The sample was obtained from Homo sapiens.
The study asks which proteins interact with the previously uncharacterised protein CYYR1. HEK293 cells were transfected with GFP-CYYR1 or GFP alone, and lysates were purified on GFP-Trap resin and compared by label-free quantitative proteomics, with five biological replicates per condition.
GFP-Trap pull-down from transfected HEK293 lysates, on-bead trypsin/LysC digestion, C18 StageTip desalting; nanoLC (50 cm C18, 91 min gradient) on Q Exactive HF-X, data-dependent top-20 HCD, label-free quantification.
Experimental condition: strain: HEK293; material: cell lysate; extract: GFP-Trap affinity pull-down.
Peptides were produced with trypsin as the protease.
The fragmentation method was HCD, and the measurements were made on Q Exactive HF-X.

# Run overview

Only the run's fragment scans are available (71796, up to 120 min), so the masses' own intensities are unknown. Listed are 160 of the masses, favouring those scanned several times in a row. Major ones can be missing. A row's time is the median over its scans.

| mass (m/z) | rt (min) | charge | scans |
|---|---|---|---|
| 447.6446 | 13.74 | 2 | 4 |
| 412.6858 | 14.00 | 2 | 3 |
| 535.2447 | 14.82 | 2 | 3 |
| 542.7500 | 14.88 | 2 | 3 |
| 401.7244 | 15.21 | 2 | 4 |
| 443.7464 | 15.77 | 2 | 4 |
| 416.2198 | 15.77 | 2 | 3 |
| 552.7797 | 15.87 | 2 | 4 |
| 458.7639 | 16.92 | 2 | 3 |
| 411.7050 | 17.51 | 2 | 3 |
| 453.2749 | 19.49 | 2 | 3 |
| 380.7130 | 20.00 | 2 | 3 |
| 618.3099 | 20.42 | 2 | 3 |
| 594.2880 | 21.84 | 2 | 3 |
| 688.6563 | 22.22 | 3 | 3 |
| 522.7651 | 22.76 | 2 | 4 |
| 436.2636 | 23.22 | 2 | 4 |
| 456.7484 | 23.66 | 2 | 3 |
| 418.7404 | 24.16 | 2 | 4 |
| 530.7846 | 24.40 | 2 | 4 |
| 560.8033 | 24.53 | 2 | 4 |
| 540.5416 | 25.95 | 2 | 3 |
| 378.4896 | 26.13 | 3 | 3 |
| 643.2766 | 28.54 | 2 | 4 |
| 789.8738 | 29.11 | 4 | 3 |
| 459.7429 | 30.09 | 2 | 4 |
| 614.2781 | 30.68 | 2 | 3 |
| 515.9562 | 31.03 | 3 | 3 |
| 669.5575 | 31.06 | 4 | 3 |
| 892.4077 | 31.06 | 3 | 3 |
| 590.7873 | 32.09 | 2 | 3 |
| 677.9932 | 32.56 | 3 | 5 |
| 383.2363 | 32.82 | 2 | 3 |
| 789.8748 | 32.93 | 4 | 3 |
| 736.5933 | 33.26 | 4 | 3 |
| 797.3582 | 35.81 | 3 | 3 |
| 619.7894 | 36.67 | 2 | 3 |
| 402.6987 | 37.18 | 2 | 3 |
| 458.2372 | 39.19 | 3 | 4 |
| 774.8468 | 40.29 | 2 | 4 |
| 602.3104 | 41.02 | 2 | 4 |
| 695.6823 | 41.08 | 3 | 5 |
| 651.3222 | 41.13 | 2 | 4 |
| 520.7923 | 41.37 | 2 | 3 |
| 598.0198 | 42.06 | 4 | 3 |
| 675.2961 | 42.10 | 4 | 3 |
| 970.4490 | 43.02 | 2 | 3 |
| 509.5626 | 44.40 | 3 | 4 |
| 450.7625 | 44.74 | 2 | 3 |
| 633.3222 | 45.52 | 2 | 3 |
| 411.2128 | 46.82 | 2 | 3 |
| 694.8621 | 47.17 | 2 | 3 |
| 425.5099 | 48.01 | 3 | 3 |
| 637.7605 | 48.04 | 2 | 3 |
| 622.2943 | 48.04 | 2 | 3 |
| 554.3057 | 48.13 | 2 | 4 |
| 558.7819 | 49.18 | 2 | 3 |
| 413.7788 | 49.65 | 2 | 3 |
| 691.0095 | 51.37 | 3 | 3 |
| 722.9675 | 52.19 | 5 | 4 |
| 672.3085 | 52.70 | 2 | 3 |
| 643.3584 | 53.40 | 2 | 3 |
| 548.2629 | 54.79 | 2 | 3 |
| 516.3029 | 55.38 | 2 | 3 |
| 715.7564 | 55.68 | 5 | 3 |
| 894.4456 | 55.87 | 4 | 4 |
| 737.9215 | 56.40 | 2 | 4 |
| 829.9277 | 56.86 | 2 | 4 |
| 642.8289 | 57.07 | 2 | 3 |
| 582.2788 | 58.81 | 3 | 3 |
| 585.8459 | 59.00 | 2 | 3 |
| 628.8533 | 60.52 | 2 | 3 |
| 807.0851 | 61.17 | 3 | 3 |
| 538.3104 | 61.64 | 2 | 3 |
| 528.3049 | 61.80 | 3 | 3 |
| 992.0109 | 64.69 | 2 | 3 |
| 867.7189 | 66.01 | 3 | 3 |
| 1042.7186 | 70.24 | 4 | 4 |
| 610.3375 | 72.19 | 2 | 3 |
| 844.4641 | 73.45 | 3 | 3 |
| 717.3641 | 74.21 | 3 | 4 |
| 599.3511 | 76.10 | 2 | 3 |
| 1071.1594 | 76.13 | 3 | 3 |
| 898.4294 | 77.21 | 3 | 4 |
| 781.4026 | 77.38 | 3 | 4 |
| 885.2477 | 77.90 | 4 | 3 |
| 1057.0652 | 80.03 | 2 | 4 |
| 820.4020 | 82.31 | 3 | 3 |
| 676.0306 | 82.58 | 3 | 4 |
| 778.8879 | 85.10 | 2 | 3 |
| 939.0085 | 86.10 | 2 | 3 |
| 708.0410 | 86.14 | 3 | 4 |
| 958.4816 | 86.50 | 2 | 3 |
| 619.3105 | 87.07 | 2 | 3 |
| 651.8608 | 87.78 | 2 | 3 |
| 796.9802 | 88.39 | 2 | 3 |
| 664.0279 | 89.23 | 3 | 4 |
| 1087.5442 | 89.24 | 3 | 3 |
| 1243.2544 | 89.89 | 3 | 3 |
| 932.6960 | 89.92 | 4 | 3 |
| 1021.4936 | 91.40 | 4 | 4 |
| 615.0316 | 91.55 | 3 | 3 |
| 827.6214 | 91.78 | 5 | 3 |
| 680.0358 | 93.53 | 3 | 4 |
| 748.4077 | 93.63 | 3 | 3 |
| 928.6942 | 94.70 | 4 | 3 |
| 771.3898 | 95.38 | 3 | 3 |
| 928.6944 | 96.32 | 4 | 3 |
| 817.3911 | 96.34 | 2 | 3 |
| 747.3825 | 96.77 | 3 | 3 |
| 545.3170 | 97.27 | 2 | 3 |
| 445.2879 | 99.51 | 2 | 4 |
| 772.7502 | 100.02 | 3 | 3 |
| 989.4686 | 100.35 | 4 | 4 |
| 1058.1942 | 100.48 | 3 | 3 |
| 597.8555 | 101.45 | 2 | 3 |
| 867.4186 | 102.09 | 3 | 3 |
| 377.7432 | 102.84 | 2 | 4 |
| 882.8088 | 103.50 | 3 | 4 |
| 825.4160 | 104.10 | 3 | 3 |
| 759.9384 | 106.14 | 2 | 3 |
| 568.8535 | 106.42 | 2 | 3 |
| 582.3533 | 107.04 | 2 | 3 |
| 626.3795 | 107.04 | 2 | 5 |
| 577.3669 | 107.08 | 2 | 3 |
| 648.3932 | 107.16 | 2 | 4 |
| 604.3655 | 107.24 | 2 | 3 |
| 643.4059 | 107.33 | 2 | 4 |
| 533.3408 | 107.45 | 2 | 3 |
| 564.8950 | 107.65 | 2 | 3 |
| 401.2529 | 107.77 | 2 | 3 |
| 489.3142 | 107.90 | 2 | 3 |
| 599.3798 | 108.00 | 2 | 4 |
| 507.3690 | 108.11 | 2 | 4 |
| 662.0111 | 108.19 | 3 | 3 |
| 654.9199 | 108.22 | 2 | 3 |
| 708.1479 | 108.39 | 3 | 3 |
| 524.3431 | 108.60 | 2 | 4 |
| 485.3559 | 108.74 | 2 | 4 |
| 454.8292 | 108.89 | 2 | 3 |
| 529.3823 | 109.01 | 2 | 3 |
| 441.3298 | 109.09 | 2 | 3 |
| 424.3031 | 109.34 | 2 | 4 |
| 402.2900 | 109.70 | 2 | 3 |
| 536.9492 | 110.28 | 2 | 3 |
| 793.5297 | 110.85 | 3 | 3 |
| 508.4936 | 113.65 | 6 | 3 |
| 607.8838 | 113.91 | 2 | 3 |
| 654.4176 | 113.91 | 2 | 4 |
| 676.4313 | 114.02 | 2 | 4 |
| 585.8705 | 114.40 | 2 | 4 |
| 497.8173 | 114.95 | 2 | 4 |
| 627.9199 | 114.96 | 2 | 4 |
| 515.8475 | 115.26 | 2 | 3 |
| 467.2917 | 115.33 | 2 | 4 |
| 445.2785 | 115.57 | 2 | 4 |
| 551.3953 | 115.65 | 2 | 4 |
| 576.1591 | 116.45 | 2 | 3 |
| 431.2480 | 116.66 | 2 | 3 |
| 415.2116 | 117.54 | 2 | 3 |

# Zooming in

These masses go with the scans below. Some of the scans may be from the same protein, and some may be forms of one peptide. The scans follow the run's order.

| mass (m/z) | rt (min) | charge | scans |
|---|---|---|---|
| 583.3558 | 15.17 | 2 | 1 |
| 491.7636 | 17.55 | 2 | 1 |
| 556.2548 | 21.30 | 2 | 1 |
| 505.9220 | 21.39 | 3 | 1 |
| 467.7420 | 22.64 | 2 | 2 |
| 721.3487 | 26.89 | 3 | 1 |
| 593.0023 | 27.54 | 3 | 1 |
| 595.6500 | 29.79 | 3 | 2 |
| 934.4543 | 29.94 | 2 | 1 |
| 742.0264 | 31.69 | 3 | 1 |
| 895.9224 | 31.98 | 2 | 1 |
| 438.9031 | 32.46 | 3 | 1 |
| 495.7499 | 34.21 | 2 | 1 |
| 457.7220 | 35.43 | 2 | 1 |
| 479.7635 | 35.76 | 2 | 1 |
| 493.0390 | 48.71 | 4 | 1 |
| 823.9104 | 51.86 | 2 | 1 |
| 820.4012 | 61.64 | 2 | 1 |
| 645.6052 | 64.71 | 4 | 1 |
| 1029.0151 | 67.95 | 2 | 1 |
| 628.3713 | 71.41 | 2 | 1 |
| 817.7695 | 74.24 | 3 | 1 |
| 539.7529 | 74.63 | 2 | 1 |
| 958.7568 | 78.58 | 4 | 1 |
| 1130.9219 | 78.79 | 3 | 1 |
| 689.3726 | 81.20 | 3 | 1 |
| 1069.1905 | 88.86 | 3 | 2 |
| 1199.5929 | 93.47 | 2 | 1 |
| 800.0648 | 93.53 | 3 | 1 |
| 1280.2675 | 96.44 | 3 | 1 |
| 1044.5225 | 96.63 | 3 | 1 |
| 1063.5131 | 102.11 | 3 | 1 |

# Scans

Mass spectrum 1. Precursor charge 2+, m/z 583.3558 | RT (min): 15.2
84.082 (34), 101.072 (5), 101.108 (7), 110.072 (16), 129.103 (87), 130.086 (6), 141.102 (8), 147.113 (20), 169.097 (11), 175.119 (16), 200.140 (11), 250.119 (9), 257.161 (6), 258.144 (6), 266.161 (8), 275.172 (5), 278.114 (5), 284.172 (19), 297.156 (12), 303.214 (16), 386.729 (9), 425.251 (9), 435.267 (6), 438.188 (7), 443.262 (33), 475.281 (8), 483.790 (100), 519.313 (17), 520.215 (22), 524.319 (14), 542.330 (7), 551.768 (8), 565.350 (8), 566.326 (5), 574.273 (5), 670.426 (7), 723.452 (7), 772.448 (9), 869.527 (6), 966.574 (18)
Match: KAPAQKVPAQK
Probability: 99%
Lower-ranked matches: nothing close
Labelled peaks:
| m/z | ion |
|---|---|
| 84.082 | immonium K-NH3 |
| 101.072 | immonium Q |
| 101.108 | a1 |
| 129.103 | y1-H2O |
| 130.086 | y1-NH3 |
| 141.102 | internal AP-CO |
| 147.113 | y1 |
| 169.097 | internal AP |
| 200.140 | b2 |
| 257.161 | y2-H2O |
| 258.144 | y2-NH3 |
| 275.172 | y2 |
| 297.156 | internal PAQ |
| 425.251 | y4-H2O |
| 435.267 | y8²⁺ |
| 443.262 | y4 |
| 475.281 | y9-NH3²⁺ |
| 483.790 | y9²⁺ |
| 519.313 | y10²⁺ |
| 524.319 | internal PAQKV |
| 542.330 | y5 |
| 670.426 | y6 |
| 723.452 | b7 |
| 869.527 | y8 |
| 966.574 | y9 |

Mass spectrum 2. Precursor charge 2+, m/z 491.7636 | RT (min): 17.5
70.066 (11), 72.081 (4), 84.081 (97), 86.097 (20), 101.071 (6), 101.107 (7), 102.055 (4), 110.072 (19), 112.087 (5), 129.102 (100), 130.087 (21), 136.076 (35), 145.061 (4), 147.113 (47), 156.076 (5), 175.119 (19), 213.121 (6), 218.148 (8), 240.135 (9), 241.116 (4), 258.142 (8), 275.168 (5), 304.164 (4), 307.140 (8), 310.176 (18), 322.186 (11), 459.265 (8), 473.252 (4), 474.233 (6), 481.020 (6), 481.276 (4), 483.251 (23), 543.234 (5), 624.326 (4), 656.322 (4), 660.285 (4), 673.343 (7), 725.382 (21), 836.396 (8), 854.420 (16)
Match: KETSNLYK
Probability: 99%
Lower-ranked matches: nothing close
Labelled peaks:
| m/z | ion |
|---|---|
| 84.081 | immonium K-NH3 |
| 86.097 | immonium L/I |
| 101.107 | a1 |
| 102.055 | immonium E |
| 129.102 | y1-H2O |
| 130.087 | y1-NH3 |
| 136.076 | immonium Y |
| 147.113 | y1 |
| 240.135 | b2-H2O |
| 241.116 | b2-NH3 |
| 258.142 | b2 |
| 304.164 | y5-NH3²⁺ |
| 310.176 | y2 |
| 483.251 | p-NH3²⁺ |
| 543.234 | b5-NH3 |
| 624.326 | y5 |
| 656.322 | b6-NH3 |
| 673.343 | b6 |
| 725.382 | y6 |
| 836.396 | b7 |
| 854.420 | y7 |

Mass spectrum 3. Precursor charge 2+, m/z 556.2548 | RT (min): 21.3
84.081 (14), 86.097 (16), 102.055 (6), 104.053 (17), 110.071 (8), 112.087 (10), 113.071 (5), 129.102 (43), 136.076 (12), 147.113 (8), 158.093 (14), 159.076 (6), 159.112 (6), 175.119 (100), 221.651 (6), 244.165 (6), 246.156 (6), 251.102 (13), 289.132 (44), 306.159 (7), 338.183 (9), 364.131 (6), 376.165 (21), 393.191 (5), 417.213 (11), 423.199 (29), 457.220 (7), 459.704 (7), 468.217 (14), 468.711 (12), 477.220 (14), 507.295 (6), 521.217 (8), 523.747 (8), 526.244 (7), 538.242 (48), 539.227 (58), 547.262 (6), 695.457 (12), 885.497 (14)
Match: unassigned

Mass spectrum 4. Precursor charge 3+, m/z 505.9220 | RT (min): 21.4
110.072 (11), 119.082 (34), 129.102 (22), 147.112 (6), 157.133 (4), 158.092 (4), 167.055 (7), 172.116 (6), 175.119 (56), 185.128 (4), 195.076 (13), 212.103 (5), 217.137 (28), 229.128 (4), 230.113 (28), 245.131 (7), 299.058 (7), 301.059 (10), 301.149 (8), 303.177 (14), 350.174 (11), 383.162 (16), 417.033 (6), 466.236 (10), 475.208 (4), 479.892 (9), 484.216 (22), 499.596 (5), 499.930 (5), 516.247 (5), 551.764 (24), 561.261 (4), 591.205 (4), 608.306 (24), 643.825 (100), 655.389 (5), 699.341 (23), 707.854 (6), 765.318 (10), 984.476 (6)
Match: TQALAQARDEEQR
Probability: 99%
Lower-ranked matches: nothing close
Labelled peaks:
| m/z | ion |
|---|---|
| 157.133 | internal AL-CO |
| 158.092 | y1-NH3 |
| 175.119 | y1 |
| 185.128 | internal AL |
| 212.103 | b2-H2O |
| 230.113 | b2 |
| 301.149 | b3 |
| 303.177 | y2 |
| 516.247 | y8²⁺ |
| 551.764 | y9²⁺ |
| 561.261 | y4 |
| 608.306 | y10²⁺ |
| 643.825 | y11²⁺ |
| 699.341 | y12-NH3²⁺ |
| 707.854 | y12²⁺ |

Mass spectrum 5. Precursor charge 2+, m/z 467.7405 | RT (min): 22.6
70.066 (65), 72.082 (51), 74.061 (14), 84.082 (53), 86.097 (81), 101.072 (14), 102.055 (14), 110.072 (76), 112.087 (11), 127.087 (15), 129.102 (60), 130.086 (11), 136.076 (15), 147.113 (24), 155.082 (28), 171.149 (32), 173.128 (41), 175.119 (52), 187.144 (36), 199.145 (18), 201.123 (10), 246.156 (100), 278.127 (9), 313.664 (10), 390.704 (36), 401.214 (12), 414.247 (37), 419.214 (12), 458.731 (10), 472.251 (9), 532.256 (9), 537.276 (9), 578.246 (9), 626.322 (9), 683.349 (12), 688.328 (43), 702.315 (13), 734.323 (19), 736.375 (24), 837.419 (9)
Match: PGPGPDPAAR
Probability: 99%
Lower-ranked matches: nothing close
Labelled peaks:
| m/z | ion |
|---|---|
| 70.066 | immonium P |
| 112.087 | immonium R-NH3 |
| 127.087 | a2 |
| 155.082 | b2 |
| 175.119 | y1 |
| 246.156 | y2 |
| 313.664 | y6²⁺ |
| 390.704 | y8²⁺ |
| 414.247 | y4 |
| 419.214 | y9²⁺ |
| 458.731 | p-H2O²⁺ |
| 626.322 | y6 |
| 683.349 | y7 |
| 837.419 | y9 |

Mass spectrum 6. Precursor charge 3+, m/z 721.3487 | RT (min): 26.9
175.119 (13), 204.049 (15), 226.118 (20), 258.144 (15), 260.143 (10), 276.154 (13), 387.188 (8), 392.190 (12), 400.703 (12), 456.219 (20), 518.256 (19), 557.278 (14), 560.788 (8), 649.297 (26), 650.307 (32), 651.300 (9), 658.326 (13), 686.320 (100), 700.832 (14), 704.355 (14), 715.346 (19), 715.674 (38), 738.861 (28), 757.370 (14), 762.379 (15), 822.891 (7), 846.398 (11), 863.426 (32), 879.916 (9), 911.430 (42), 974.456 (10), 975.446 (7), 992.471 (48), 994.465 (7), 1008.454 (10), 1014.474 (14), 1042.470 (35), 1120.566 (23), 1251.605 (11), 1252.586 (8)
Match: GGTRGQEPQMKETIMNQEK
Probability: 99%
Lower-ranked matches: nothing close
Labelled peaks:
| m/z | ion |
|---|---|
| 226.118 | internal PQ |
| 258.144 | y2-H2O |
| 260.143 | internal MK |
| 276.154 | y2 |
| 387.188 | y3-NH3 |
| 392.190 | b8²⁺ |
| 456.219 | b9²⁺ |
| 518.256 | y4 |
| 557.278 | b6 |
| 560.788 | y9²⁺ |
| 649.297 | y5 |
| 650.307 | b12²⁺ |
| 658.326 | a7 |
| 686.320 | b7 |
| 700.832 | b13²⁺ |
| 715.346 | p-H2O³⁺ |
| 715.674 | p-NH3³⁺ |
| 738.861 | y12²⁺ |
| 757.370 | b14²⁺ |
| 762.379 | y6 |
| 822.891 | b15²⁺ |
| 846.398 | y7-NH3 |
| 863.426 | y7 |
| 879.916 | b16²⁺ |
| 911.430 | b9 |
| 974.456 | y8-H2O |
| 975.446 | y8-NH3 |
| 992.471 | y8 |
| 1014.474 | a10 |
| 1042.470 | b10 |
| 1120.566 | y9 |
| 1251.605 | y10 |

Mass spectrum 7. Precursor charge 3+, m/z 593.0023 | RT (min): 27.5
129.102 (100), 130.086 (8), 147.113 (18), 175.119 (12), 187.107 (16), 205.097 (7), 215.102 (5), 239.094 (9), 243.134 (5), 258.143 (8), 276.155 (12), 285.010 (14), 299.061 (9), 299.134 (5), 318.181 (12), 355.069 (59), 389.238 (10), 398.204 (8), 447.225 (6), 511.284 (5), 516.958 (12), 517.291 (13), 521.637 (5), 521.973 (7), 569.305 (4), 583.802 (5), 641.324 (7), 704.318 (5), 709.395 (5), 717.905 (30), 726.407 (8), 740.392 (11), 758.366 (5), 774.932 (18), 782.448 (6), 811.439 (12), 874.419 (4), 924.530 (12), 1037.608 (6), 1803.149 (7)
Match: DVKPSNVLINKEGHVK
Probability: 99%
Lower-ranked matches: nothing close
Labelled peaks:
| m/z | ion |
|---|---|
| 129.102 | y1-H2O |
| 130.086 | y1-NH3 |
| 147.113 | y1 |
| 187.107 | a2 |
| 215.102 | b2 |
| 299.134 | internal PSN |
| 398.204 | internal PSNV |
| 511.284 | internal PSNVL |
| 521.637 | y14³⁺ |
| 521.973 | y14³⁺ M+1 |
| 569.305 | y5 |
| 641.324 | b6 |
| 709.395 | y13-NH3²⁺ |
| 717.905 | y13²⁺ |
| 740.392 | b7 |
| 811.439 | y7 |
| 924.530 | y8 |
| 1037.608 | y9 |

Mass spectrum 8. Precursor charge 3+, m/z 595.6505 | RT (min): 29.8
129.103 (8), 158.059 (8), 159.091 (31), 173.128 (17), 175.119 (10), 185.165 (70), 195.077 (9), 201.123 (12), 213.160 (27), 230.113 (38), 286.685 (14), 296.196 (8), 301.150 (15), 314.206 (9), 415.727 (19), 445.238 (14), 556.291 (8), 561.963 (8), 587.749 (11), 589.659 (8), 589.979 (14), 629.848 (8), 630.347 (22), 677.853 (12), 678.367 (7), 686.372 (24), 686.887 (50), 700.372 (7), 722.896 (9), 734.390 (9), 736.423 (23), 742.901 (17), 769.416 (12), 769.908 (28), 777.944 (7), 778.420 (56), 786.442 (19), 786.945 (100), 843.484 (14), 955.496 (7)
Compared with scan 4, this peptide measures about 269.19 Da heavier. Shared peaks include that scan's b2, b3 and y1. Shifted by that mass, divided by the ion's charge: scan 4's y10²⁺ to 742.901 (y12²⁺ here), y11²⁺ to 778.420 (y13²⁺ here).
Match: TQALAQARDEEQRLR
Probability: 90%
Lower-ranked matches: nothing close
Labelled peaks:
| m/z | ion |
|---|---|
| 175.119 | y1 |
| 230.113 | b2 |
| 286.685 | y4²⁺ |
| 301.150 | b3 |
| 415.727 | y6²⁺ |
| 561.963 | y14³⁺ |
| 589.979 | p-NH3³⁺ |
| 734.390 | y12-NH3²⁺ |
| 742.901 | y12²⁺ |
| 769.416 | y13-H2O²⁺ |
| 769.908 | y13-NH3²⁺ |
| 778.420 | y13²⁺ |
| 955.496 | b9 |

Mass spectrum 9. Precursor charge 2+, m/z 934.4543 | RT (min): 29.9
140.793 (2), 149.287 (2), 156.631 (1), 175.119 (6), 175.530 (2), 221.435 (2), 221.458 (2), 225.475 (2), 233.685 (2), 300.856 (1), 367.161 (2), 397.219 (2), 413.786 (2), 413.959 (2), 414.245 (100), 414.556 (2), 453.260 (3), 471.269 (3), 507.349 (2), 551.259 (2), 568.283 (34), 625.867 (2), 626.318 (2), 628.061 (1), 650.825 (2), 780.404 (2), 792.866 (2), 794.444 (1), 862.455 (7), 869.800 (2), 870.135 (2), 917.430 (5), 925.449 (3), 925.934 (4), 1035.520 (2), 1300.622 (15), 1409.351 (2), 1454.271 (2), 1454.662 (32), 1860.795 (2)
Against scan 5, this peptide measures about 933.43 Da heavier. The peaks in common include scan 5's y1, y4 and y6.
Match: AGPARDPGPDPGPGPDPAAR
Probability: 90%
Lower-ranked matches: nothing close
Labelled peaks:
| m/z | ion |
|---|---|
| 175.119 | y1 |
| 367.161 | internal DPGP |
| 397.219 | y4-NH3 |
| 414.245 | y4 |
| 453.260 | b5 |
| 551.259 | b6-NH3 |
| 568.283 | b6 |
| 626.318 | y6 |
| 650.825 | y14²⁺ |
| 780.404 | y8 |
| 917.430 | y10-NH3 |
| 925.449 | p-H2O²⁺ |
| 925.934 | p-NH3²⁺ |
| 1300.622 | y14 |
| 1454.662 | b16 |

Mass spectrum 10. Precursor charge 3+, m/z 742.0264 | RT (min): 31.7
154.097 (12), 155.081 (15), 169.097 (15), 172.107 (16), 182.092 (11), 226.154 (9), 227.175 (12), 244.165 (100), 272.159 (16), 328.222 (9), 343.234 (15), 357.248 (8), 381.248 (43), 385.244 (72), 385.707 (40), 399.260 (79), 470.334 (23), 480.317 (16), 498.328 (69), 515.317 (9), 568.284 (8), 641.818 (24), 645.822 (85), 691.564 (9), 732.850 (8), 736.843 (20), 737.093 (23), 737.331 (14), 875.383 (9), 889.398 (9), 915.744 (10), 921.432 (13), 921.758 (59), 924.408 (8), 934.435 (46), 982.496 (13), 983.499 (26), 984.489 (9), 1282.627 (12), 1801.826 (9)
Match: AGPARDPGPDPGPGPDPAARCPR
Probability: 60%
Lower-ranked matches: something unlisted (prob. 40%)
Labelled peaks:
| m/z | ion |
|---|---|
| 385.707 | y7²⁺ |
| 568.284 | b6 |
| 645.822 | y13²⁺ |
| 934.435 | b10 |
| 982.496 | y9 |

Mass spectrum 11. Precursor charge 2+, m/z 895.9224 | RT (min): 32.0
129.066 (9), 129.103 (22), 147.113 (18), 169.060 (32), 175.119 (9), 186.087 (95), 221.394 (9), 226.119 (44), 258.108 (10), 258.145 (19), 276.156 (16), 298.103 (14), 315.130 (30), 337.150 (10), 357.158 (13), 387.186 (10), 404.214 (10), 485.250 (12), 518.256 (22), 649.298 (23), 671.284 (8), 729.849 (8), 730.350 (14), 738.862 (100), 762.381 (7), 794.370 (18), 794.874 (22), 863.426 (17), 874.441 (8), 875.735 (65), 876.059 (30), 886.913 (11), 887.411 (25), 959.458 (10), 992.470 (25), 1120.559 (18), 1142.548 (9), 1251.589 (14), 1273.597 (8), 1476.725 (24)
Relative to scan 6, the neutral mass is about 371.19 Da lighter. The peaks in common include scan 6's y4, y5, y6, y7, y8, y9, y10 and y12²⁺. Shifted by that mass: scan 6's b6 to 186.087 (b2 here), b7 to 315.130 (b3 here), b10 to 671.284 (b6 here).
Match: GQEPQMKETIMNQEK
Probability: 99%
Lower-ranked matches: nothing close
Labelled peaks:
| m/z | ion |
|---|---|
| 129.103 | y1-H2O |
| 147.113 | y1 |
| 169.060 | b2-NH3 |
| 186.087 | b2 |
| 226.119 | internal PQ |
| 258.108 | internal QE |
| 258.145 | y2-H2O |
| 276.156 | y2 |
| 298.103 | b3-NH3 |
| 315.130 | b3 |
| 357.158 | internal PQM |
| 387.186 | y3-NH3 |
| 404.214 | y3 |
| 518.256 | y4 |
| 649.298 | y5 |
| 671.284 | b6 |
| 729.849 | y12-H2O²⁺ |
| 730.350 | y12-NH3²⁺ |
| 738.862 | y12²⁺ |
| 762.381 | y6 |
| 794.370 | y13-H2O²⁺ |
| 794.874 | y13-NH3²⁺ |
| 863.426 | y7 |
| 886.913 | p-H2O²⁺ |
| 887.411 | p-NH3²⁺ |
| 992.470 | y8 |
| 1120.559 | y9 |
| 1142.548 | b10 |
| 1251.589 | y10 |
| 1273.597 | b11 |
| 1476.725 | y12 |

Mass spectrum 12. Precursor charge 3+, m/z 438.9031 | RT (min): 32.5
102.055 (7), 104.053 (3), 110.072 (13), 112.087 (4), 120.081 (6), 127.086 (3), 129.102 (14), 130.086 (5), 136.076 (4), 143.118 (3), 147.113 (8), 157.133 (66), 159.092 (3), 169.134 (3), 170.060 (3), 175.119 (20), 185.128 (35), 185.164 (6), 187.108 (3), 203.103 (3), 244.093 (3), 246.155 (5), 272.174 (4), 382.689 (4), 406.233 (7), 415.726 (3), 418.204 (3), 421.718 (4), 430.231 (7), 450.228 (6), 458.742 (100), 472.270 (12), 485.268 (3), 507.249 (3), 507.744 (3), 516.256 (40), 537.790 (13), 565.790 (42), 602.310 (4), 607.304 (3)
Match: ALVDGPCTQVRR
Probability: 90%
Lower-ranked matches: nothing close
Labelled peaks:
| m/z | ion |
|---|---|
| 112.087 | immonium R-NH3 |
| 157.133 | a2 |
| 175.119 | y1 |
| 185.128 | b2 |
| 421.718 | y7-NH3²⁺ |
| 430.231 | y7²⁺ |
| 450.228 | y8-NH3²⁺ |
| 458.742 | y8²⁺ |
| 507.249 | y9-H2O²⁺ |
| 507.744 | y9-NH3²⁺ |
| 516.256 | y9²⁺ |
| 565.790 | y10²⁺ |

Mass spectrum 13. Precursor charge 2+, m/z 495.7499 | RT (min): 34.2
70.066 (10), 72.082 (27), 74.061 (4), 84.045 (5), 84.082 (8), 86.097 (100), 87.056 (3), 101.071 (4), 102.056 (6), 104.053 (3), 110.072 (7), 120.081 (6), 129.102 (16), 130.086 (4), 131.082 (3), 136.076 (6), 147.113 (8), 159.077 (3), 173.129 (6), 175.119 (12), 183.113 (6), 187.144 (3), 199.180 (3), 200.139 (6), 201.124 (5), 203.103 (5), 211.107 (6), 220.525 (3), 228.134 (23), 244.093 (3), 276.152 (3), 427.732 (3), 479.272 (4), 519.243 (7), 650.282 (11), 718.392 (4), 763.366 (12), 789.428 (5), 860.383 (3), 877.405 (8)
Match: INIMNEEK
Probability: 99%
Lower-ranked matches: nothing close
Labelled peaks:
| m/z | ion |
|---|---|
| 84.045 | immonium E-H2O |
| 84.082 | immonium K-NH3 |
| 86.097 | immonium L/I |
| 87.056 | immonium N |
| 102.056 | immonium E |
| 104.053 | immonium M |
| 129.102 | y1-H2O |
| 130.086 | y1-NH3 |
| 147.113 | y1 |
| 200.139 | a2 |
| 211.107 | b2-NH3 |
| 228.134 | b2 |
| 244.093 | internal NE |
| 276.152 | y2 |
| 519.243 | y4 |
| 650.282 | y5 |
| 763.366 | y6 |
| 860.383 | y7-NH3 |
| 877.405 | y7 |

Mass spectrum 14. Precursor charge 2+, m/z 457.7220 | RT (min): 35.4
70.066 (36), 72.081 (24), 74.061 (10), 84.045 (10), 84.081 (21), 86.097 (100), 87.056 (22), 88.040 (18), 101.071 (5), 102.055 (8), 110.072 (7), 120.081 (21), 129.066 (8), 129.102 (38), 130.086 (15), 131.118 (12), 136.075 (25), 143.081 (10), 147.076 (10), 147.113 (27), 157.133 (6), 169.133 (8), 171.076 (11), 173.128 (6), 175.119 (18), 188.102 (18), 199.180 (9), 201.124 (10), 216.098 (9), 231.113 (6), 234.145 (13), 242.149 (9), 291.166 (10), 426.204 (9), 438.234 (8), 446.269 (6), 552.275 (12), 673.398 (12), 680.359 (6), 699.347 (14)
Match: NTFNFGSK
Probability: 99%
Lower-ranked matches: nothing close
Labelled peaks:
| m/z | ion |
|---|---|
| 74.061 | immonium T |
| 84.081 | immonium K-NH3 |
| 87.056 | a1 |
| 120.081 | immonium F |
| 129.102 | y1-H2O |
| 130.086 | y1-NH3 |
| 147.113 | y1 |
| 188.102 | a2 |
| 216.098 | b2 |
| 234.145 | y2 |
| 291.166 | y3 |
| 438.234 | y4 |
| 552.275 | y5 |
| 699.347 | y6 |

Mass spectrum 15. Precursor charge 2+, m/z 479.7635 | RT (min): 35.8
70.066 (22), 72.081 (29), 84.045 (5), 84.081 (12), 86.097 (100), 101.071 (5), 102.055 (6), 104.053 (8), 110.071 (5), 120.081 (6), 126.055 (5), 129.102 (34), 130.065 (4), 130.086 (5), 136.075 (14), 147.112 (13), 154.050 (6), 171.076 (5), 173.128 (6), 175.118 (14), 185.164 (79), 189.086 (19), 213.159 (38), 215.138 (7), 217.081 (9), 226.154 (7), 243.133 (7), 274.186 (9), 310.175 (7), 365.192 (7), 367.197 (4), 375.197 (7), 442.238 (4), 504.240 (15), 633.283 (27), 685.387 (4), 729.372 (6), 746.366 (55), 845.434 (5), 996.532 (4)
Match: LVIEEAER
Probability: 99%
Lower-ranked matches: nothing close
Labelled peaks:
| m/z | ion |
|---|---|
| 72.081 | immonium V |
| 84.045 | immonium E-H2O |
| 86.097 | immonium L/I |
| 102.055 | immonium E |
| 175.118 | y1 |
| 185.164 | a2 |
| 213.159 | b2 |
| 215.138 | internal IE-CO |
| 243.133 | internal IE |
| 375.197 | y3 |
| 504.240 | y4 |
| 633.283 | y5 |
| 746.366 | y6 |
| 845.434 | y7 |

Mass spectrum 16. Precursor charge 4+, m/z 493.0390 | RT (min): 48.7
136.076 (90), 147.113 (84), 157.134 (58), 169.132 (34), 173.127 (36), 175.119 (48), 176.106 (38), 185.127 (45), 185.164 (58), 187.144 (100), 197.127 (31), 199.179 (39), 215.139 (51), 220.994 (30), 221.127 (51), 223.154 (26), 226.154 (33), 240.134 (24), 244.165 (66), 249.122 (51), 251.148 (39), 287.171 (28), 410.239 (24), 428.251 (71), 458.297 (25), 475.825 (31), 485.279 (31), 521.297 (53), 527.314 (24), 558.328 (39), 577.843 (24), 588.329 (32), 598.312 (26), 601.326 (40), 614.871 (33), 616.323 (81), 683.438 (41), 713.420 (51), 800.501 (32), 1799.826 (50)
Match: FEKPVLTLTEQPKPLTK
Probability: 90%
Lower-ranked matches: nothing close
Labelled peaks:
| m/z | ion |
|---|---|
| 147.113 | y1 |
| 249.122 | a2 |
| 458.297 | y4 |
| 521.297 | y9²⁺ |
| 577.843 | y10²⁺ |
| 601.326 | b5 |
| 683.438 | y6 |

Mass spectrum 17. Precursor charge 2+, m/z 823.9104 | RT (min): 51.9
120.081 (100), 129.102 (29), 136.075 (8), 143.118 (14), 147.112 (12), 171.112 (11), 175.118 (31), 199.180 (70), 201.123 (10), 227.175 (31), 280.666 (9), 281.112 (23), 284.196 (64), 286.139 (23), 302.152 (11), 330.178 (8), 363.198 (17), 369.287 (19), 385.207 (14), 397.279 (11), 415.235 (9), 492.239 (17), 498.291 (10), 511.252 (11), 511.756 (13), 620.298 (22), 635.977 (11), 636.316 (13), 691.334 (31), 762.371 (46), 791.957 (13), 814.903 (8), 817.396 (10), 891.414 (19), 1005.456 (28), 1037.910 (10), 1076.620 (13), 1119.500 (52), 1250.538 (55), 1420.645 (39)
Match: LIGLMNNEAAQESTR
Probability: 99%
Lower-ranked matches: nothing close
Labelled peaks:
| m/z | ion |
|---|---|
| 143.118 | internal IG-CO |
| 171.112 | internal IG |
| 175.118 | y1 |
| 199.180 | a2 |
| 227.175 | b2 |
| 284.196 | b3 |
| 302.152 | internal GLM |
| 363.198 | y3 |
| 369.287 | a4 |
| 397.279 | b4 |
| 415.235 | internal IGLM |
| 492.239 | y4 |
| 620.298 | y5 |
| 691.334 | y6 |
| 762.371 | y7 |
| 814.903 | p-H2O²⁺ |
| 891.414 | y8 |
| 1005.456 | y9 |
| 1119.500 | y10 |
| 1250.538 | y11 |
| 1420.645 | y13 |

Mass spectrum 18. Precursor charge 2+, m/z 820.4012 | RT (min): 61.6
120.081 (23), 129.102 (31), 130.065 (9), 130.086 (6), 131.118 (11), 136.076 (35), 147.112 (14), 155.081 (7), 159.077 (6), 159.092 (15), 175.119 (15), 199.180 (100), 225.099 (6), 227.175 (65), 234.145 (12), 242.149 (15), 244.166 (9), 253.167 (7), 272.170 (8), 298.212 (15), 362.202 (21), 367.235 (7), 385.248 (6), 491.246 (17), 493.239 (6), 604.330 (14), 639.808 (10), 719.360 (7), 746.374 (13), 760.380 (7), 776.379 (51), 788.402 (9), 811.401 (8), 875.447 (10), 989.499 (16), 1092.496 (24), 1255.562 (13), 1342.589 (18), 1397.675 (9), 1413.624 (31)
Match: LIASYCNVGDIEGASK
Probability: 99%
Lower-ranked matches: nothing close
Labelled peaks:
| m/z | ion |
|---|---|
| 129.102 | y1-H2O |
| 130.086 | y1-NH3 |
| 136.076 | immonium Y |
| 147.112 | y1 |
| 159.077 | internal AS |
| 199.180 | a2 |
| 227.175 | b2 |
| 234.145 | y2 |
| 298.212 | b3 |
| 362.202 | y4 |
| 367.235 | b4-H2O |
| 385.248 | b4 |
| 491.246 | y5 |
| 604.330 | y6 |
| 719.360 | y7 |
| 776.379 | y8 |
| 811.401 | p-H2O²⁺ |
| 875.447 | y9 |
| 989.499 | y10 |
| 1092.496 | y11 |
| 1255.562 | y12 |
| 1342.589 | y13 |
| 1413.624 | y14 |

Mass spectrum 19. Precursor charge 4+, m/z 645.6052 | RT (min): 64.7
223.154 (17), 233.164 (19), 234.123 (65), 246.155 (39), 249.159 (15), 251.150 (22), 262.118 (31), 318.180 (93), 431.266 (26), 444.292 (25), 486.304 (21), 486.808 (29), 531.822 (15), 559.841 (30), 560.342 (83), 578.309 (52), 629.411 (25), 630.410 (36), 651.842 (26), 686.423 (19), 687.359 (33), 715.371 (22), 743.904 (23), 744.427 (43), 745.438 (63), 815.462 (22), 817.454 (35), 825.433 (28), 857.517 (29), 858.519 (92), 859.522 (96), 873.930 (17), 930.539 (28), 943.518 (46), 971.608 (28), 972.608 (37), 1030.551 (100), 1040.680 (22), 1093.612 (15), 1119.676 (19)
Match: KIGSGGFGLIYLAFPTNKPEKDAR
Probability: 90%
Lower-ranked matches: nothing close
Labelled peaks:
| m/z | ion |
|---|---|
| 246.155 | y2 |
| 318.180 | internal FGL |
| 431.266 | internal FGLI |
| 578.309 | y10²⁺ |
| 651.842 | y11²⁺ |
| 687.359 | y12²⁺ |
| 715.371 | y6 |
| 743.904 | y13²⁺ |
| 817.454 | b9 |
| 825.433 | y14²⁺ |
| 930.539 | b10 |
Further peaks fit a co-eluting peptide: NFSGAELEGLVR (2+), giving b2 262.118, y4 444.292, y7 815.462, y9 943.518, y10 1030.551

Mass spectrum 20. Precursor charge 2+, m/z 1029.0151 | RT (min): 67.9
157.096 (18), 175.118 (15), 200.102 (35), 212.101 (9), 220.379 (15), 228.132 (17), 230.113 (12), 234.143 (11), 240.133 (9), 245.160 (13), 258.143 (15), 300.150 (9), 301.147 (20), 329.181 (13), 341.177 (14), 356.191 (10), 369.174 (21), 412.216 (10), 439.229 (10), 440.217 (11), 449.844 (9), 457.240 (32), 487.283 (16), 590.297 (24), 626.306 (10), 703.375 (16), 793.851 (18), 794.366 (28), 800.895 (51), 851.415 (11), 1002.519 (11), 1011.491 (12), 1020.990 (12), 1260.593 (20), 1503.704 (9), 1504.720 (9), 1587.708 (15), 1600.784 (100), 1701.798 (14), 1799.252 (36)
Match: GVAQTPGSVEEDALLCGPVSK
Probability: 99%
Lower-ranked matches: nothing close
Labelled peaks:
| m/z | ion |
|---|---|
| 157.096 | b2 |
| 200.102 | internal AQ |
| 212.101 | internal QT-H2O |
| 228.132 | b3 |
| 230.113 | internal QT |
| 234.143 | y2 |
| 301.147 | internal AQT |
| 341.177 | internal PGSV |
| 356.191 | b4 |
| 439.229 | b5-H2O |
| 440.217 | b5-NH3 |
| 457.240 | b5 |
| 487.283 | y5 |
| 590.297 | y6 |
| 703.375 | y7 |
| 800.895 | y16²⁺ |
| 851.415 | y17²⁺ |
| 1002.519 | y10 |
| 1260.593 | y12 |
| 1503.704 | y15 |
| 1504.720 | y15 M+1 |
| 1600.784 | y16 |
| 1701.798 | y17 |

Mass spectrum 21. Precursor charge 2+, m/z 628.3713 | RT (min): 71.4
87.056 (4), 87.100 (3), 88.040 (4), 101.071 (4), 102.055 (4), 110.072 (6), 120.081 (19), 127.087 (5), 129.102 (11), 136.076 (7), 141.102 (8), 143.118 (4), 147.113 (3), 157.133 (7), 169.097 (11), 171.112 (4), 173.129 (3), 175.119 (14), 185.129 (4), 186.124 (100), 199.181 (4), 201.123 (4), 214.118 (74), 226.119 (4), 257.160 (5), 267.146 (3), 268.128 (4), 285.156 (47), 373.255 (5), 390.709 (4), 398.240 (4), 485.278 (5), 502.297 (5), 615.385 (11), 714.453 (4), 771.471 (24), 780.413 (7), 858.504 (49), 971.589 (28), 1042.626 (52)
Match: NVALSGVLEVVR
Probability: 99%
Lower-ranked matches: nothing close
Labelled peaks:
| m/z | ion |
|---|---|
| 87.056 | a1 |
| 102.055 | immonium E |
| 143.118 | internal VA-CO |
| 157.133 | internal AL-CO |
| 171.112 | internal VA |
| 173.129 | internal LS-CO |
| 175.119 | y1 |
| 185.129 | internal AL |
| 186.124 | a2 |
| 201.123 | internal LS |
| 214.118 | b2 |
| 257.160 | a3 |
| 267.146 | b3-H2O |
| 268.128 | b3-NH3 |
| 285.156 | b3 |
| 373.255 | y3 |
| 398.240 | b4 |
| 502.297 | y4 |
| 615.385 | y5 |
| 714.453 | y6 |
| 771.471 | y7 |
| 858.504 | y8 |
| 971.589 | y9 |
| 1042.626 | y10 |

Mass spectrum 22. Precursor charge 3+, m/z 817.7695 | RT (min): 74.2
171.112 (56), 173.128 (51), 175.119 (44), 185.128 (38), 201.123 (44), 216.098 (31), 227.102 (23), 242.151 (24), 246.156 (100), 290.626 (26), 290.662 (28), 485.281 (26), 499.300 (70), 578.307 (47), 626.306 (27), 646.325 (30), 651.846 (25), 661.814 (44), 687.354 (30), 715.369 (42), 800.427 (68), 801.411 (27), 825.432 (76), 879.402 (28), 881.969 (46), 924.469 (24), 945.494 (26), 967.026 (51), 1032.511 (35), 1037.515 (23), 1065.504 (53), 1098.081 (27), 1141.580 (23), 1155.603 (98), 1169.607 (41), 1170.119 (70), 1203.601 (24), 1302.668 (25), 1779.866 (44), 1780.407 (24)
Compared with scan 19, the neutral mass is about 128.11 Da lighter. Shared peaks include that scan's y2, y6, y10²⁺, y11²⁺, y12²⁺ and y14²⁺.
Match: IGSGGFGLIYLAFPTNKPEKDAR
Probability: 99%
Lower-ranked matches: nothing close
Labelled peaks:
| m/z | ion |
|---|---|
| 171.112 | b2 |
| 175.119 | y1 |
| 185.128 | internal LA |
| 216.098 | internal TN |
| 227.102 | internal PE |
| 246.156 | y2 |
| 578.307 | y10²⁺ |
| 651.846 | y11²⁺ |
| 687.354 | y12²⁺ |
| 715.369 | y6 |
| 825.432 | y14²⁺ |
| 881.969 | y15²⁺ |
| 967.026 | y17²⁺ |
| 1155.603 | y10 |
| 1169.607 | y22²⁺ |
| 1302.668 | y11 |

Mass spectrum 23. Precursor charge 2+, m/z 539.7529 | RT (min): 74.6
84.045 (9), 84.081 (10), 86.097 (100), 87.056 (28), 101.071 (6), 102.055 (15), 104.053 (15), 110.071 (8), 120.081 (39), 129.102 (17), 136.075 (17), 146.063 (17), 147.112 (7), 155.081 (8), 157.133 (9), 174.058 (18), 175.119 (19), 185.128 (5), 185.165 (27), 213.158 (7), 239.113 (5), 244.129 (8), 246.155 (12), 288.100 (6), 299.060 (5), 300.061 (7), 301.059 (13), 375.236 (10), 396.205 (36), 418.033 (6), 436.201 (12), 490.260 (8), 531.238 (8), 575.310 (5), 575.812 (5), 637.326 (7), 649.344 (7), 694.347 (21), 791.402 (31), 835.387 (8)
Match: [Acetyl]-MNPGFDLSR
Probability: 99%
Lower-ranked matches: nothing close
Labelled peaks:
| m/z | ion |
|---|---|
| 86.097 | immonium L/I |
| 87.056 | immonium N |
| 104.053 | immonium M |
| 120.081 | immonium F |
| 146.063 | a1 |
| 155.081 | internal PG |
| 174.058 | b1 |
| 175.119 | y1 |
| 288.100 | b2 |
| 375.236 | y3 |
| 396.205 | y7²⁺ |
| 490.260 | y4 |
| 531.238 | p-NH3²⁺ |
| 637.326 | y5 |
| 694.347 | y6 |
| 791.402 | y7 |

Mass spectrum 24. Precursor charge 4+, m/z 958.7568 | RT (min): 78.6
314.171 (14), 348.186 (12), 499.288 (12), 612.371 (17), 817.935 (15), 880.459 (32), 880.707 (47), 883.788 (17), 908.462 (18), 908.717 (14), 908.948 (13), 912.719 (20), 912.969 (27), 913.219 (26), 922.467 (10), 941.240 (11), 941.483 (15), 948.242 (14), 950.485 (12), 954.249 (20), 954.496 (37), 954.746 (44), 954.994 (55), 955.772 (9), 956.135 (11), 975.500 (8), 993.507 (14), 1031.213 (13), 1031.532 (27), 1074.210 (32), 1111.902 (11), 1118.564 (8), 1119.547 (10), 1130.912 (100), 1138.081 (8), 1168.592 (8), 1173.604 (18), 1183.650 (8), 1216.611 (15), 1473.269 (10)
Match: ALEKGIEILTDMSRPVELSDRETLLNSATTSLNSK
Probability: 90%
Lower-ranked matches: nothing close
Labelled peaks:
| m/z | ion |
|---|---|
| 314.171 | b3 |
| 348.186 | y3 |
| 499.288 | b5 |
| 612.371 | b6 |
| 817.935 | y15²⁺ |
| 880.459 | y32⁴⁺ |
| 880.707 | y32⁴⁺ M+1 |
| 883.788 | y24³⁺ |
| 908.462 | y9 |
| 912.719 | y33⁴⁺ |
| 912.969 | y33⁴⁺ M+1 |
| 913.219 | y33⁴⁺ M+2 |
| 954.249 | p-H2O⁴⁺ |
| 954.496 | p-NH3⁴⁺ |
| 954.746 | p-NH3⁴⁺ M+1 |
| 954.994 | p-NH3⁴⁺ M+2 |
| 975.500 | y18²⁺ |
| 993.507 | y27³⁺ |
| 1031.213 | y28³⁺ |
| 1031.532 | y19-NH3²⁺ |
| 1074.210 | y29³⁺ |
| 1111.902 | y30³⁺ |
| 1118.564 | y11-NH3 |
| 1130.912 | y31³⁺ |
| 1138.081 | y21²⁺ |
| 1168.592 | b21-H2O²⁺ |
| 1173.604 | y32³⁺ |
| 1183.650 | b11 |
| 1216.611 | y33³⁺ |

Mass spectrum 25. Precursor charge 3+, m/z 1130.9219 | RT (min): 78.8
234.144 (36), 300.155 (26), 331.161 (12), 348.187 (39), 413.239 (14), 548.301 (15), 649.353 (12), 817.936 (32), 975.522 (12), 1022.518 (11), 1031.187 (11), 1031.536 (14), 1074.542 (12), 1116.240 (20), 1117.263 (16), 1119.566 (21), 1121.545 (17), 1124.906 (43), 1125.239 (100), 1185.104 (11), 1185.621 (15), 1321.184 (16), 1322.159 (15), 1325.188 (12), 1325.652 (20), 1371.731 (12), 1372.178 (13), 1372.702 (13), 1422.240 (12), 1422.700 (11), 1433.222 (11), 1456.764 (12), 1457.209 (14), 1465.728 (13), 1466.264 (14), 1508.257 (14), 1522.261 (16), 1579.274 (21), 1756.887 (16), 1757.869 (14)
Compared with scan 24, this peptide measures about 441.25 Da lighter. The peaks in common include scan 24's y3, y15²⁺ and y18²⁺.
Match: GIEILTDMSRPVELSDRETLLNSATTSLNSK
Probability: 90%
Lower-ranked matches: nothing close
Labelled peaks:
| m/z | ion |
|---|---|
| 234.144 | y2 |
| 300.155 | b3 |
| 331.161 | y3-NH3 |
| 348.187 | y3 |
| 413.239 | b4 |
| 548.301 | y5 |
| 649.353 | y6 |
| 817.936 | y15²⁺ |
| 975.522 | y18²⁺ |
| 1022.518 | y10 |
| 1031.536 | y19-NH3²⁺ |
| 1119.566 | b20-H2O²⁺ |
| 1124.906 | p-H2O³⁺ |
| 1125.239 | p-NH3³⁺ |
| 1185.104 | b21²⁺ |
| 1321.184 | b24²⁺ |
| 1325.188 | y24²⁺ |
| 1422.240 | b26²⁺ |
| 1433.222 | y26²⁺ |
| 1456.764 | b27-H2O²⁺ |
| 1457.209 | b27-NH3²⁺ |
| 1465.728 | b27²⁺ |
| 1522.261 | b28²⁺ |
| 1756.887 | b16 |

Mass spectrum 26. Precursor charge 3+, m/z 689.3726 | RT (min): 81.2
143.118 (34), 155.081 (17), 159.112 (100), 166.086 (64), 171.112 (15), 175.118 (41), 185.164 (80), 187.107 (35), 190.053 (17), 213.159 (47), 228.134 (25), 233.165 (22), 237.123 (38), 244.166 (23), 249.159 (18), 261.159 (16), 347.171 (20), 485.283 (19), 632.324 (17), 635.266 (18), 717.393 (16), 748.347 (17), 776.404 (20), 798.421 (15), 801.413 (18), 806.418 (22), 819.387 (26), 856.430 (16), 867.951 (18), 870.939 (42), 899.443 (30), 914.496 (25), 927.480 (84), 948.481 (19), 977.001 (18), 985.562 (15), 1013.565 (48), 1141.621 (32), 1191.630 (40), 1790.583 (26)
Match: LVIEEAERSIHDALCVIR
Probability: 90%
Lower-ranked matches: nothing close
Labelled peaks:
| m/z | ion |
|---|---|
| 175.118 | y1 |
| 185.164 | a2 |
| 213.159 | b2 |
| 806.418 | y14²⁺ |
| 870.939 | y15²⁺ |
| 927.480 | y16²⁺ |
| 977.001 | y17²⁺ |

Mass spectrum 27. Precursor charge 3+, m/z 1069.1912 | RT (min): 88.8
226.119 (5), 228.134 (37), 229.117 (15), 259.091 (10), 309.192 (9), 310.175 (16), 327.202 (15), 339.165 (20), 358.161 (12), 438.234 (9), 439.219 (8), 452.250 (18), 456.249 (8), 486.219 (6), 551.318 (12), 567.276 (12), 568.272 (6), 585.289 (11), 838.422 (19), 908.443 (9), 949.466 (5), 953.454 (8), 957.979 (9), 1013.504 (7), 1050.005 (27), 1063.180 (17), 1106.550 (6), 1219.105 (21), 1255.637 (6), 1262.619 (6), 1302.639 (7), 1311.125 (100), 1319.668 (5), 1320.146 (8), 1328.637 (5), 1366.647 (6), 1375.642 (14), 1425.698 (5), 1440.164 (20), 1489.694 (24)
Match: QVVEEPSPQLPADRFSPEFVDFTAQCLR
Probability: 90%
Lower-ranked matches: nothing close
Labelled peaks:
| m/z | ion |
|---|---|
| 226.119 | internal PQ |
| 228.134 | b2 |
| 229.117 | internal VE |
| 259.091 | internal EE |
| 309.192 | b3-H2O |
| 310.175 | b3-NH3 |
| 327.202 | b3 |
| 358.161 | internal VEE |
| 438.234 | b4-H2O |
| 439.219 | b4-NH3 |
| 456.249 | b4 |
| 567.276 | b5-H2O |
| 568.272 | b5-NH3 |
| 585.289 | b5 |
| 838.422 | y7 |
| 908.443 | y15²⁺ |
| 953.454 | y8 |
| 1050.005 | y18²⁺ |
| 1063.180 | p-H2O³⁺ |
| 1106.550 | y19²⁺ |
| 1219.105 | y21²⁺ |
| 1262.619 | y22²⁺ |
| 1302.639 | y23-NH3²⁺ |
| 1311.125 | y23²⁺ |
| 1328.637 | y11 |
| 1366.647 | y24-H2O²⁺ |
| 1375.642 | y24²⁺ |
| 1425.698 | y12 |
| 1440.164 | y25²⁺ |
| 1489.694 | y26²⁺ |

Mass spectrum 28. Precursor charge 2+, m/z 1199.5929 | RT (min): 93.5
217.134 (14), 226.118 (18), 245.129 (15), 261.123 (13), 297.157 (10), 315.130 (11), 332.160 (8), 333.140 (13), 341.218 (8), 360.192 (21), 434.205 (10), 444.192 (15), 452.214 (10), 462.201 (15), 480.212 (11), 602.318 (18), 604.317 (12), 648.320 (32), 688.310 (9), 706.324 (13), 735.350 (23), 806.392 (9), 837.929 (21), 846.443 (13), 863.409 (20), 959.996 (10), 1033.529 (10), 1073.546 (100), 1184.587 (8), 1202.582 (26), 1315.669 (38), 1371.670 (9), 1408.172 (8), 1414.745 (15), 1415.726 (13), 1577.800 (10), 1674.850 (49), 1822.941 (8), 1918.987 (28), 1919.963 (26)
Match: STGSFPFPYVLEPLGASPSETSK
Probability: 99%
Lower-ranked matches: nothing close
Labelled peaks:
| m/z | ion |
|---|---|
| 217.134 | internal FP-CO |
| 245.129 | internal FP |
| 261.123 | internal PY |
| 315.130 | b4-H2O |
| 332.160 | internal SFP |
| 333.140 | b4 |
| 360.192 | internal PYV |
| 452.214 | a5 |
| 462.201 | b5-H2O |
| 480.212 | b5 |
| 602.318 | internal PYVLE |
| 648.320 | y6 |
| 706.324 | b7-H2O |
| 735.350 | y7 |
| 806.392 | y8 |
| 837.929 | y16²⁺ |
| 863.409 | y9 |
| 959.996 | y18²⁺ |
| 1033.529 | y19²⁺ |
| 1073.546 | y11 |
| 1184.587 | y12-H2O |
| 1202.582 | y12 |
| 1315.669 | y13 |
| 1414.745 | y14 |
| 1577.800 | y15 |
| 1674.850 | y16 |
| 1918.987 | y18 |

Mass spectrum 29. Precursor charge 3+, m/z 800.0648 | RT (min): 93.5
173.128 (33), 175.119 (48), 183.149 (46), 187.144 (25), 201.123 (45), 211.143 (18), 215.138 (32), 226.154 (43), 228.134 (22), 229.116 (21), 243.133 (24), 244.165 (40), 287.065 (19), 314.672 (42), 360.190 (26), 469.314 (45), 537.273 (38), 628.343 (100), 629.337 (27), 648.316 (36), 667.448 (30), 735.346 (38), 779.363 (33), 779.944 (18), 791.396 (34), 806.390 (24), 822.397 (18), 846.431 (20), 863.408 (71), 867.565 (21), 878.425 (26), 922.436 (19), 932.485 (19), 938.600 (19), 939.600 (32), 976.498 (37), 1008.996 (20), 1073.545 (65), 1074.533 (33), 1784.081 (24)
The same neutral mass as scan 28, in a different charge state and at about the same time. Shared peaks include that scan's y6, y7, y8, y9 and y11.
Match: STGSFPFPYVLEPLGASPSETSK
Probability: 90%
Lower-ranked matches: nothing close
Labelled peaks:
| m/z | ion |
|---|---|
| 360.190 | internal PYV |
| 537.273 | y11²⁺ |
| 648.316 | y6 |
| 735.346 | y7 |
| 806.390 | y8 |
| 863.408 | y9 |
| 976.498 | y10 |
| 1073.545 | y11 |
Further peaks fit a co-eluting peptide: LDGDVLMKDVQEIATVVVPKPK (3+), giving b2 229.116, y2 244.165, y4 469.314, y6 667.448, y8 867.565, y9 938.600

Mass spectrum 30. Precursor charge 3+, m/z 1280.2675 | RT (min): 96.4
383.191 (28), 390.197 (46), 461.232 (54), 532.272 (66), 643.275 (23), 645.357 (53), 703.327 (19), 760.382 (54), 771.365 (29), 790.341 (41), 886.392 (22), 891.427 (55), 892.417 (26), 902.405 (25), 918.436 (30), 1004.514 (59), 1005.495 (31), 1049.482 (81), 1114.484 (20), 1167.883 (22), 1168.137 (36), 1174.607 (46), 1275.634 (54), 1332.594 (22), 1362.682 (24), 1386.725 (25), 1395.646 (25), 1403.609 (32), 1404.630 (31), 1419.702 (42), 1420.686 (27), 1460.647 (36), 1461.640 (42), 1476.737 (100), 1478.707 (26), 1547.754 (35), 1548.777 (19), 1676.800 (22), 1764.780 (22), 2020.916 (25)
Match: MKPAVDEMFPEGAGPYVDLDEAGGSTGLLMDLAANEK
Probability: 99%
Lower-ranked matches: nothing close
Labelled peaks:
| m/z | ion |
|---|---|
| 383.191 | internal PAVD |
| 390.197 | y3 |
| 461.232 | y4 |
| 532.272 | y5 |
| 643.275 | internal PAVDEM |
| 645.357 | y6 |
| 703.327 | internal PYVDLD |
| 760.382 | y7 |
| 771.365 | b7 |
| 891.427 | y8 |
| 902.405 | b8 |
| 1004.514 | y9 |
| 1049.482 | b9 |
| 1174.607 | y11 |
| 1275.634 | y12 |
| 1332.594 | b12 |
| 1362.682 | y13 |
| 1395.646 | y28²⁺ |
| 1403.609 | b13 |
| 1419.702 | y14 |
| 1460.647 | b14 |
| 1461.640 | b14 M+1 |
| 1476.737 | y15 |
| 1547.754 | y16 |
| 1676.800 | y17 |

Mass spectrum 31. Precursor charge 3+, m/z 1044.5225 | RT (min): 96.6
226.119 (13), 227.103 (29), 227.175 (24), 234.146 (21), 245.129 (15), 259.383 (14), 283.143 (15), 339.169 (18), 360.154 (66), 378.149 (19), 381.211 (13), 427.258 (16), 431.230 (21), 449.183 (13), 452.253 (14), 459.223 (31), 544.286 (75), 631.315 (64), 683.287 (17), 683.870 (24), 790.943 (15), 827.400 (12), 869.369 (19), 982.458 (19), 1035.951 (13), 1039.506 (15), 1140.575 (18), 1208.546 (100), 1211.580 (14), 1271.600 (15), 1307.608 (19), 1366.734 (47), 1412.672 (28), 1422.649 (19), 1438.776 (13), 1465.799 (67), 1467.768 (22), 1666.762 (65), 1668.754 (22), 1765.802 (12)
Match: LLAEILREGNQEVPFDVPELWYEDEK
Probability: 90%
Lower-ranked matches: nothing close
Labelled peaks:
| m/z | ion |
|---|---|
| 227.103 | internal PE |
| 227.175 | b2 |
| 245.129 | internal PF |
| 360.154 | internal PFD |
| 427.258 | b4 |
| 459.223 | internal VPFD |
| 683.287 | y5 |
| 683.870 | b12²⁺ |
| 869.369 | y6 |
| 982.458 | y7 |
| 1208.546 | y9 |
| 1307.608 | y10 |
| 1366.734 | b12 |
| 1422.649 | y11 |
| 1465.799 | b13 |
| 1666.762 | y13 |

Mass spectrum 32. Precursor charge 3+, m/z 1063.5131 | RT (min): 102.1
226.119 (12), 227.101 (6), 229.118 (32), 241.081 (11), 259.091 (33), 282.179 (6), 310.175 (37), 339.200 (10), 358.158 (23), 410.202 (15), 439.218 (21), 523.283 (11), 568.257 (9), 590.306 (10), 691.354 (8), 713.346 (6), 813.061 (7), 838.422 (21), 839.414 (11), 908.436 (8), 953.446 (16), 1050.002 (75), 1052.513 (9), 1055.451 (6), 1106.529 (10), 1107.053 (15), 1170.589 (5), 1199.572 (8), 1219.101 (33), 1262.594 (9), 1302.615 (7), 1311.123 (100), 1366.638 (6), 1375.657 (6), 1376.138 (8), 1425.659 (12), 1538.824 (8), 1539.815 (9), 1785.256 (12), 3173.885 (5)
Against scan 27, the neutral mass is about 17.03 Da lighter. The peaks in common include scan 27's y8, y15²⁺, y18²⁺, y19²⁺, y21²⁺, y22²⁺, y23²⁺ and y24²⁺. Moved by the same mass: that scan's b3 to 310.175, b4 to 439.218, b5 to 568.257.
Match: [Gln->pyro-Glu]-QVVEEPSPQLPADRFSPEFVDFTAQCLR
Probability: 99%
Lower-ranked matches: nothing close
Labelled peaks:
| m/z | ion |
|---|---|
| 226.119 | internal PQ |
| 227.101 | internal EP |
| 229.118 | internal VE |
| 241.081 | internal EE-H2O |
| 259.091 | internal EE |
| 282.179 | a3 |
| 310.175 | b3 |
| 339.200 | internal PQL |
| 358.158 | internal VEE |
| 410.202 | internal PSPQ |
| 439.218 | b4 |
| 523.283 | internal PSPQL |
| 568.257 | b5 |
| 590.306 | y5 |
| 691.354 | y6 |
| 713.346 | y12²⁺ |
| 838.422 | y7 |
| 908.436 | y15²⁺ |
| 953.446 | y8 |
| 1050.002 | y18²⁺ |
| 1052.513 | y9 |
| 1106.529 | y19²⁺ |
| 1170.589 | y20²⁺ |
| 1199.572 | y10 |
| 1219.101 | y21²⁺ |
| 1262.594 | y22²⁺ |
| 1302.615 | y23-NH3²⁺ |
| 1311.123 | y23²⁺ |
| 1366.638 | y24-H2O²⁺ |
| 1375.657 | y24²⁺ |
| 1425.659 | y12 |

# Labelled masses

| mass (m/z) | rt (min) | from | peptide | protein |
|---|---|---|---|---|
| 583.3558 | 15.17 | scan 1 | KAPAQKVPAQK | RPL14 |
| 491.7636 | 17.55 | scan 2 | KETSNLYK | NIPSNAP2 (or a close relative) |
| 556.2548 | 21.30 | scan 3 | no label | - |
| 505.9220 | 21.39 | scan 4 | TQALAQARDEEQR | TRIM65 |
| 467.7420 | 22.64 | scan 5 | PGPGPDPAAR | TRIM65 |
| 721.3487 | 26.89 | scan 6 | GGTRGQEPQMKETIMNQEK | BTF3 |
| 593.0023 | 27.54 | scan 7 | DVKPSNVLINKEGHVK | MAP2K3 |
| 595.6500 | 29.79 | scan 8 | TQALAQARDEEQRLR | TRIM65 |
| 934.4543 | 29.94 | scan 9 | AGPARDPGPDPGPGPDPAAR | TRIM65 |
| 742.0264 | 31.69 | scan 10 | AGPARDPGPDPGPGPDPAARCPR (uncertain) | TRIM65, if the peptide is right |
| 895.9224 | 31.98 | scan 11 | GQEPQMKETIMNQEK | BTF3 |
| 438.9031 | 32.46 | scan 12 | ALVDGPCTQVRR | RPL14 |
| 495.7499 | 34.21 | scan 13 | INIMNEEK | RBIS |
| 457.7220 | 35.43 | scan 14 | NTFNFGSK | RANBP2 |
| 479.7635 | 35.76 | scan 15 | LVIEEAER | CCT4 |
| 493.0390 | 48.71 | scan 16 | FEKPVLTLTEQPKPLTK | MIOS |
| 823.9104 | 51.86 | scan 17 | LIGLMNNEAAQESTR | VRK2 |
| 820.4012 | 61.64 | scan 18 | LIASYCNVGDIEGASK | LRPPRC |
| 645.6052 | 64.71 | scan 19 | KIGSGGFGLIYLAFPTNKPEKDAR | VRK2 |
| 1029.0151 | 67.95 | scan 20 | GVAQTPGSVEEDALLCGPVSK | MGME1 |
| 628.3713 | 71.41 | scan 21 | NVALSGVLEVVR | TRIM65 |
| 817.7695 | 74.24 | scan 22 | IGSGGFGLIYLAFPTNKPEKDAR | VRK2 |
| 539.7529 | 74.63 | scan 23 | [Acetyl]-MNPGFDLSR | MAP4K3 |
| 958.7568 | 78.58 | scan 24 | ALEKGIEILTDMSRPVELSDRETLLNSATTSLNSK | CCT4 |
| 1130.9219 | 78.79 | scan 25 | GIEILTDMSRPVELSDRETLLNSATTSLNSK | CCT4 |
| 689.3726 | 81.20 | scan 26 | LVIEEAERSIHDALCVIR | CCT4 |
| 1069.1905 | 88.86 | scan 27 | QVVEEPSPQLPADRFSPEFVDFTAQCLR | MAP2K3 |
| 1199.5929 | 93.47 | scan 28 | STGSFPFPYVLEPLGASPSETSK | SALL2 |
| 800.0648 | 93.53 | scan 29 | STGSFPFPYVLEPLGASPSETSK | SALL2 |
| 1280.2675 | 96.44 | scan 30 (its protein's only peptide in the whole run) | MKPAVDEMFPEGAGPYVDLDEAGGSTGLLMDLAANEK | COPS9 (rests on one peptide) |
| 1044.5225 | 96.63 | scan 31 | LLAEILREGNQEVPFDVPELWYEDEK | LRPPRC |
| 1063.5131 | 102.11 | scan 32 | [Gln->pyro-Glu]-QVVEEPSPQLPADRFSPEFVDFTAQCLR | MAP2K3 |

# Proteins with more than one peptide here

- Scans 1 and 12: 2 peptides of Large ribosomal subunit protein eL14 (RPL14, P50914). These scans cover residues 36-47 and 172-182 of its 215 residues.
- Scans 4, 5, 8, 9 and 21: 5 peptides of E3 ubiquitin-protein ligase TRIM65 (TRIM65, Q6PJ69). These scans cover residues 63-94 and 207-221 of its 517 residues. Scan 10 may belong here too.
- Scans 6 and 11: 2 peptides of Transcription factor BTF3 (BTF3, P20290). These scans cover residues 36-54 of its 206 residues.
- Scans 7, 27 and 32: 2 peptides of Dual specificity mitogen-activated protein kinase kinase 3 (MAP2K3, P46734). These scans cover residues 190-205 and 280-307 of its 347 residues.
- Scans 15, 24, 25 and 26: 4 peptides of T-complex protein 1 subunit delta (CCT4, P50991). These scans cover residues 140-174 and 396-413 of its 539 residues.
- Scans 17, 19 and 22: 3 peptides of Serine/threonine-protein kinase VRK2 (VRK2, Q86Y07). These scans cover residues 34-57 and 384-398 of its 508 residues.
- Scans 18 and 31: 2 peptides of Leucine-rich PPR motif-containing protein, mitochondrial (LRPPRC, P42704). These scans cover residues 203-218 and 995-1020 of its 1394 residues.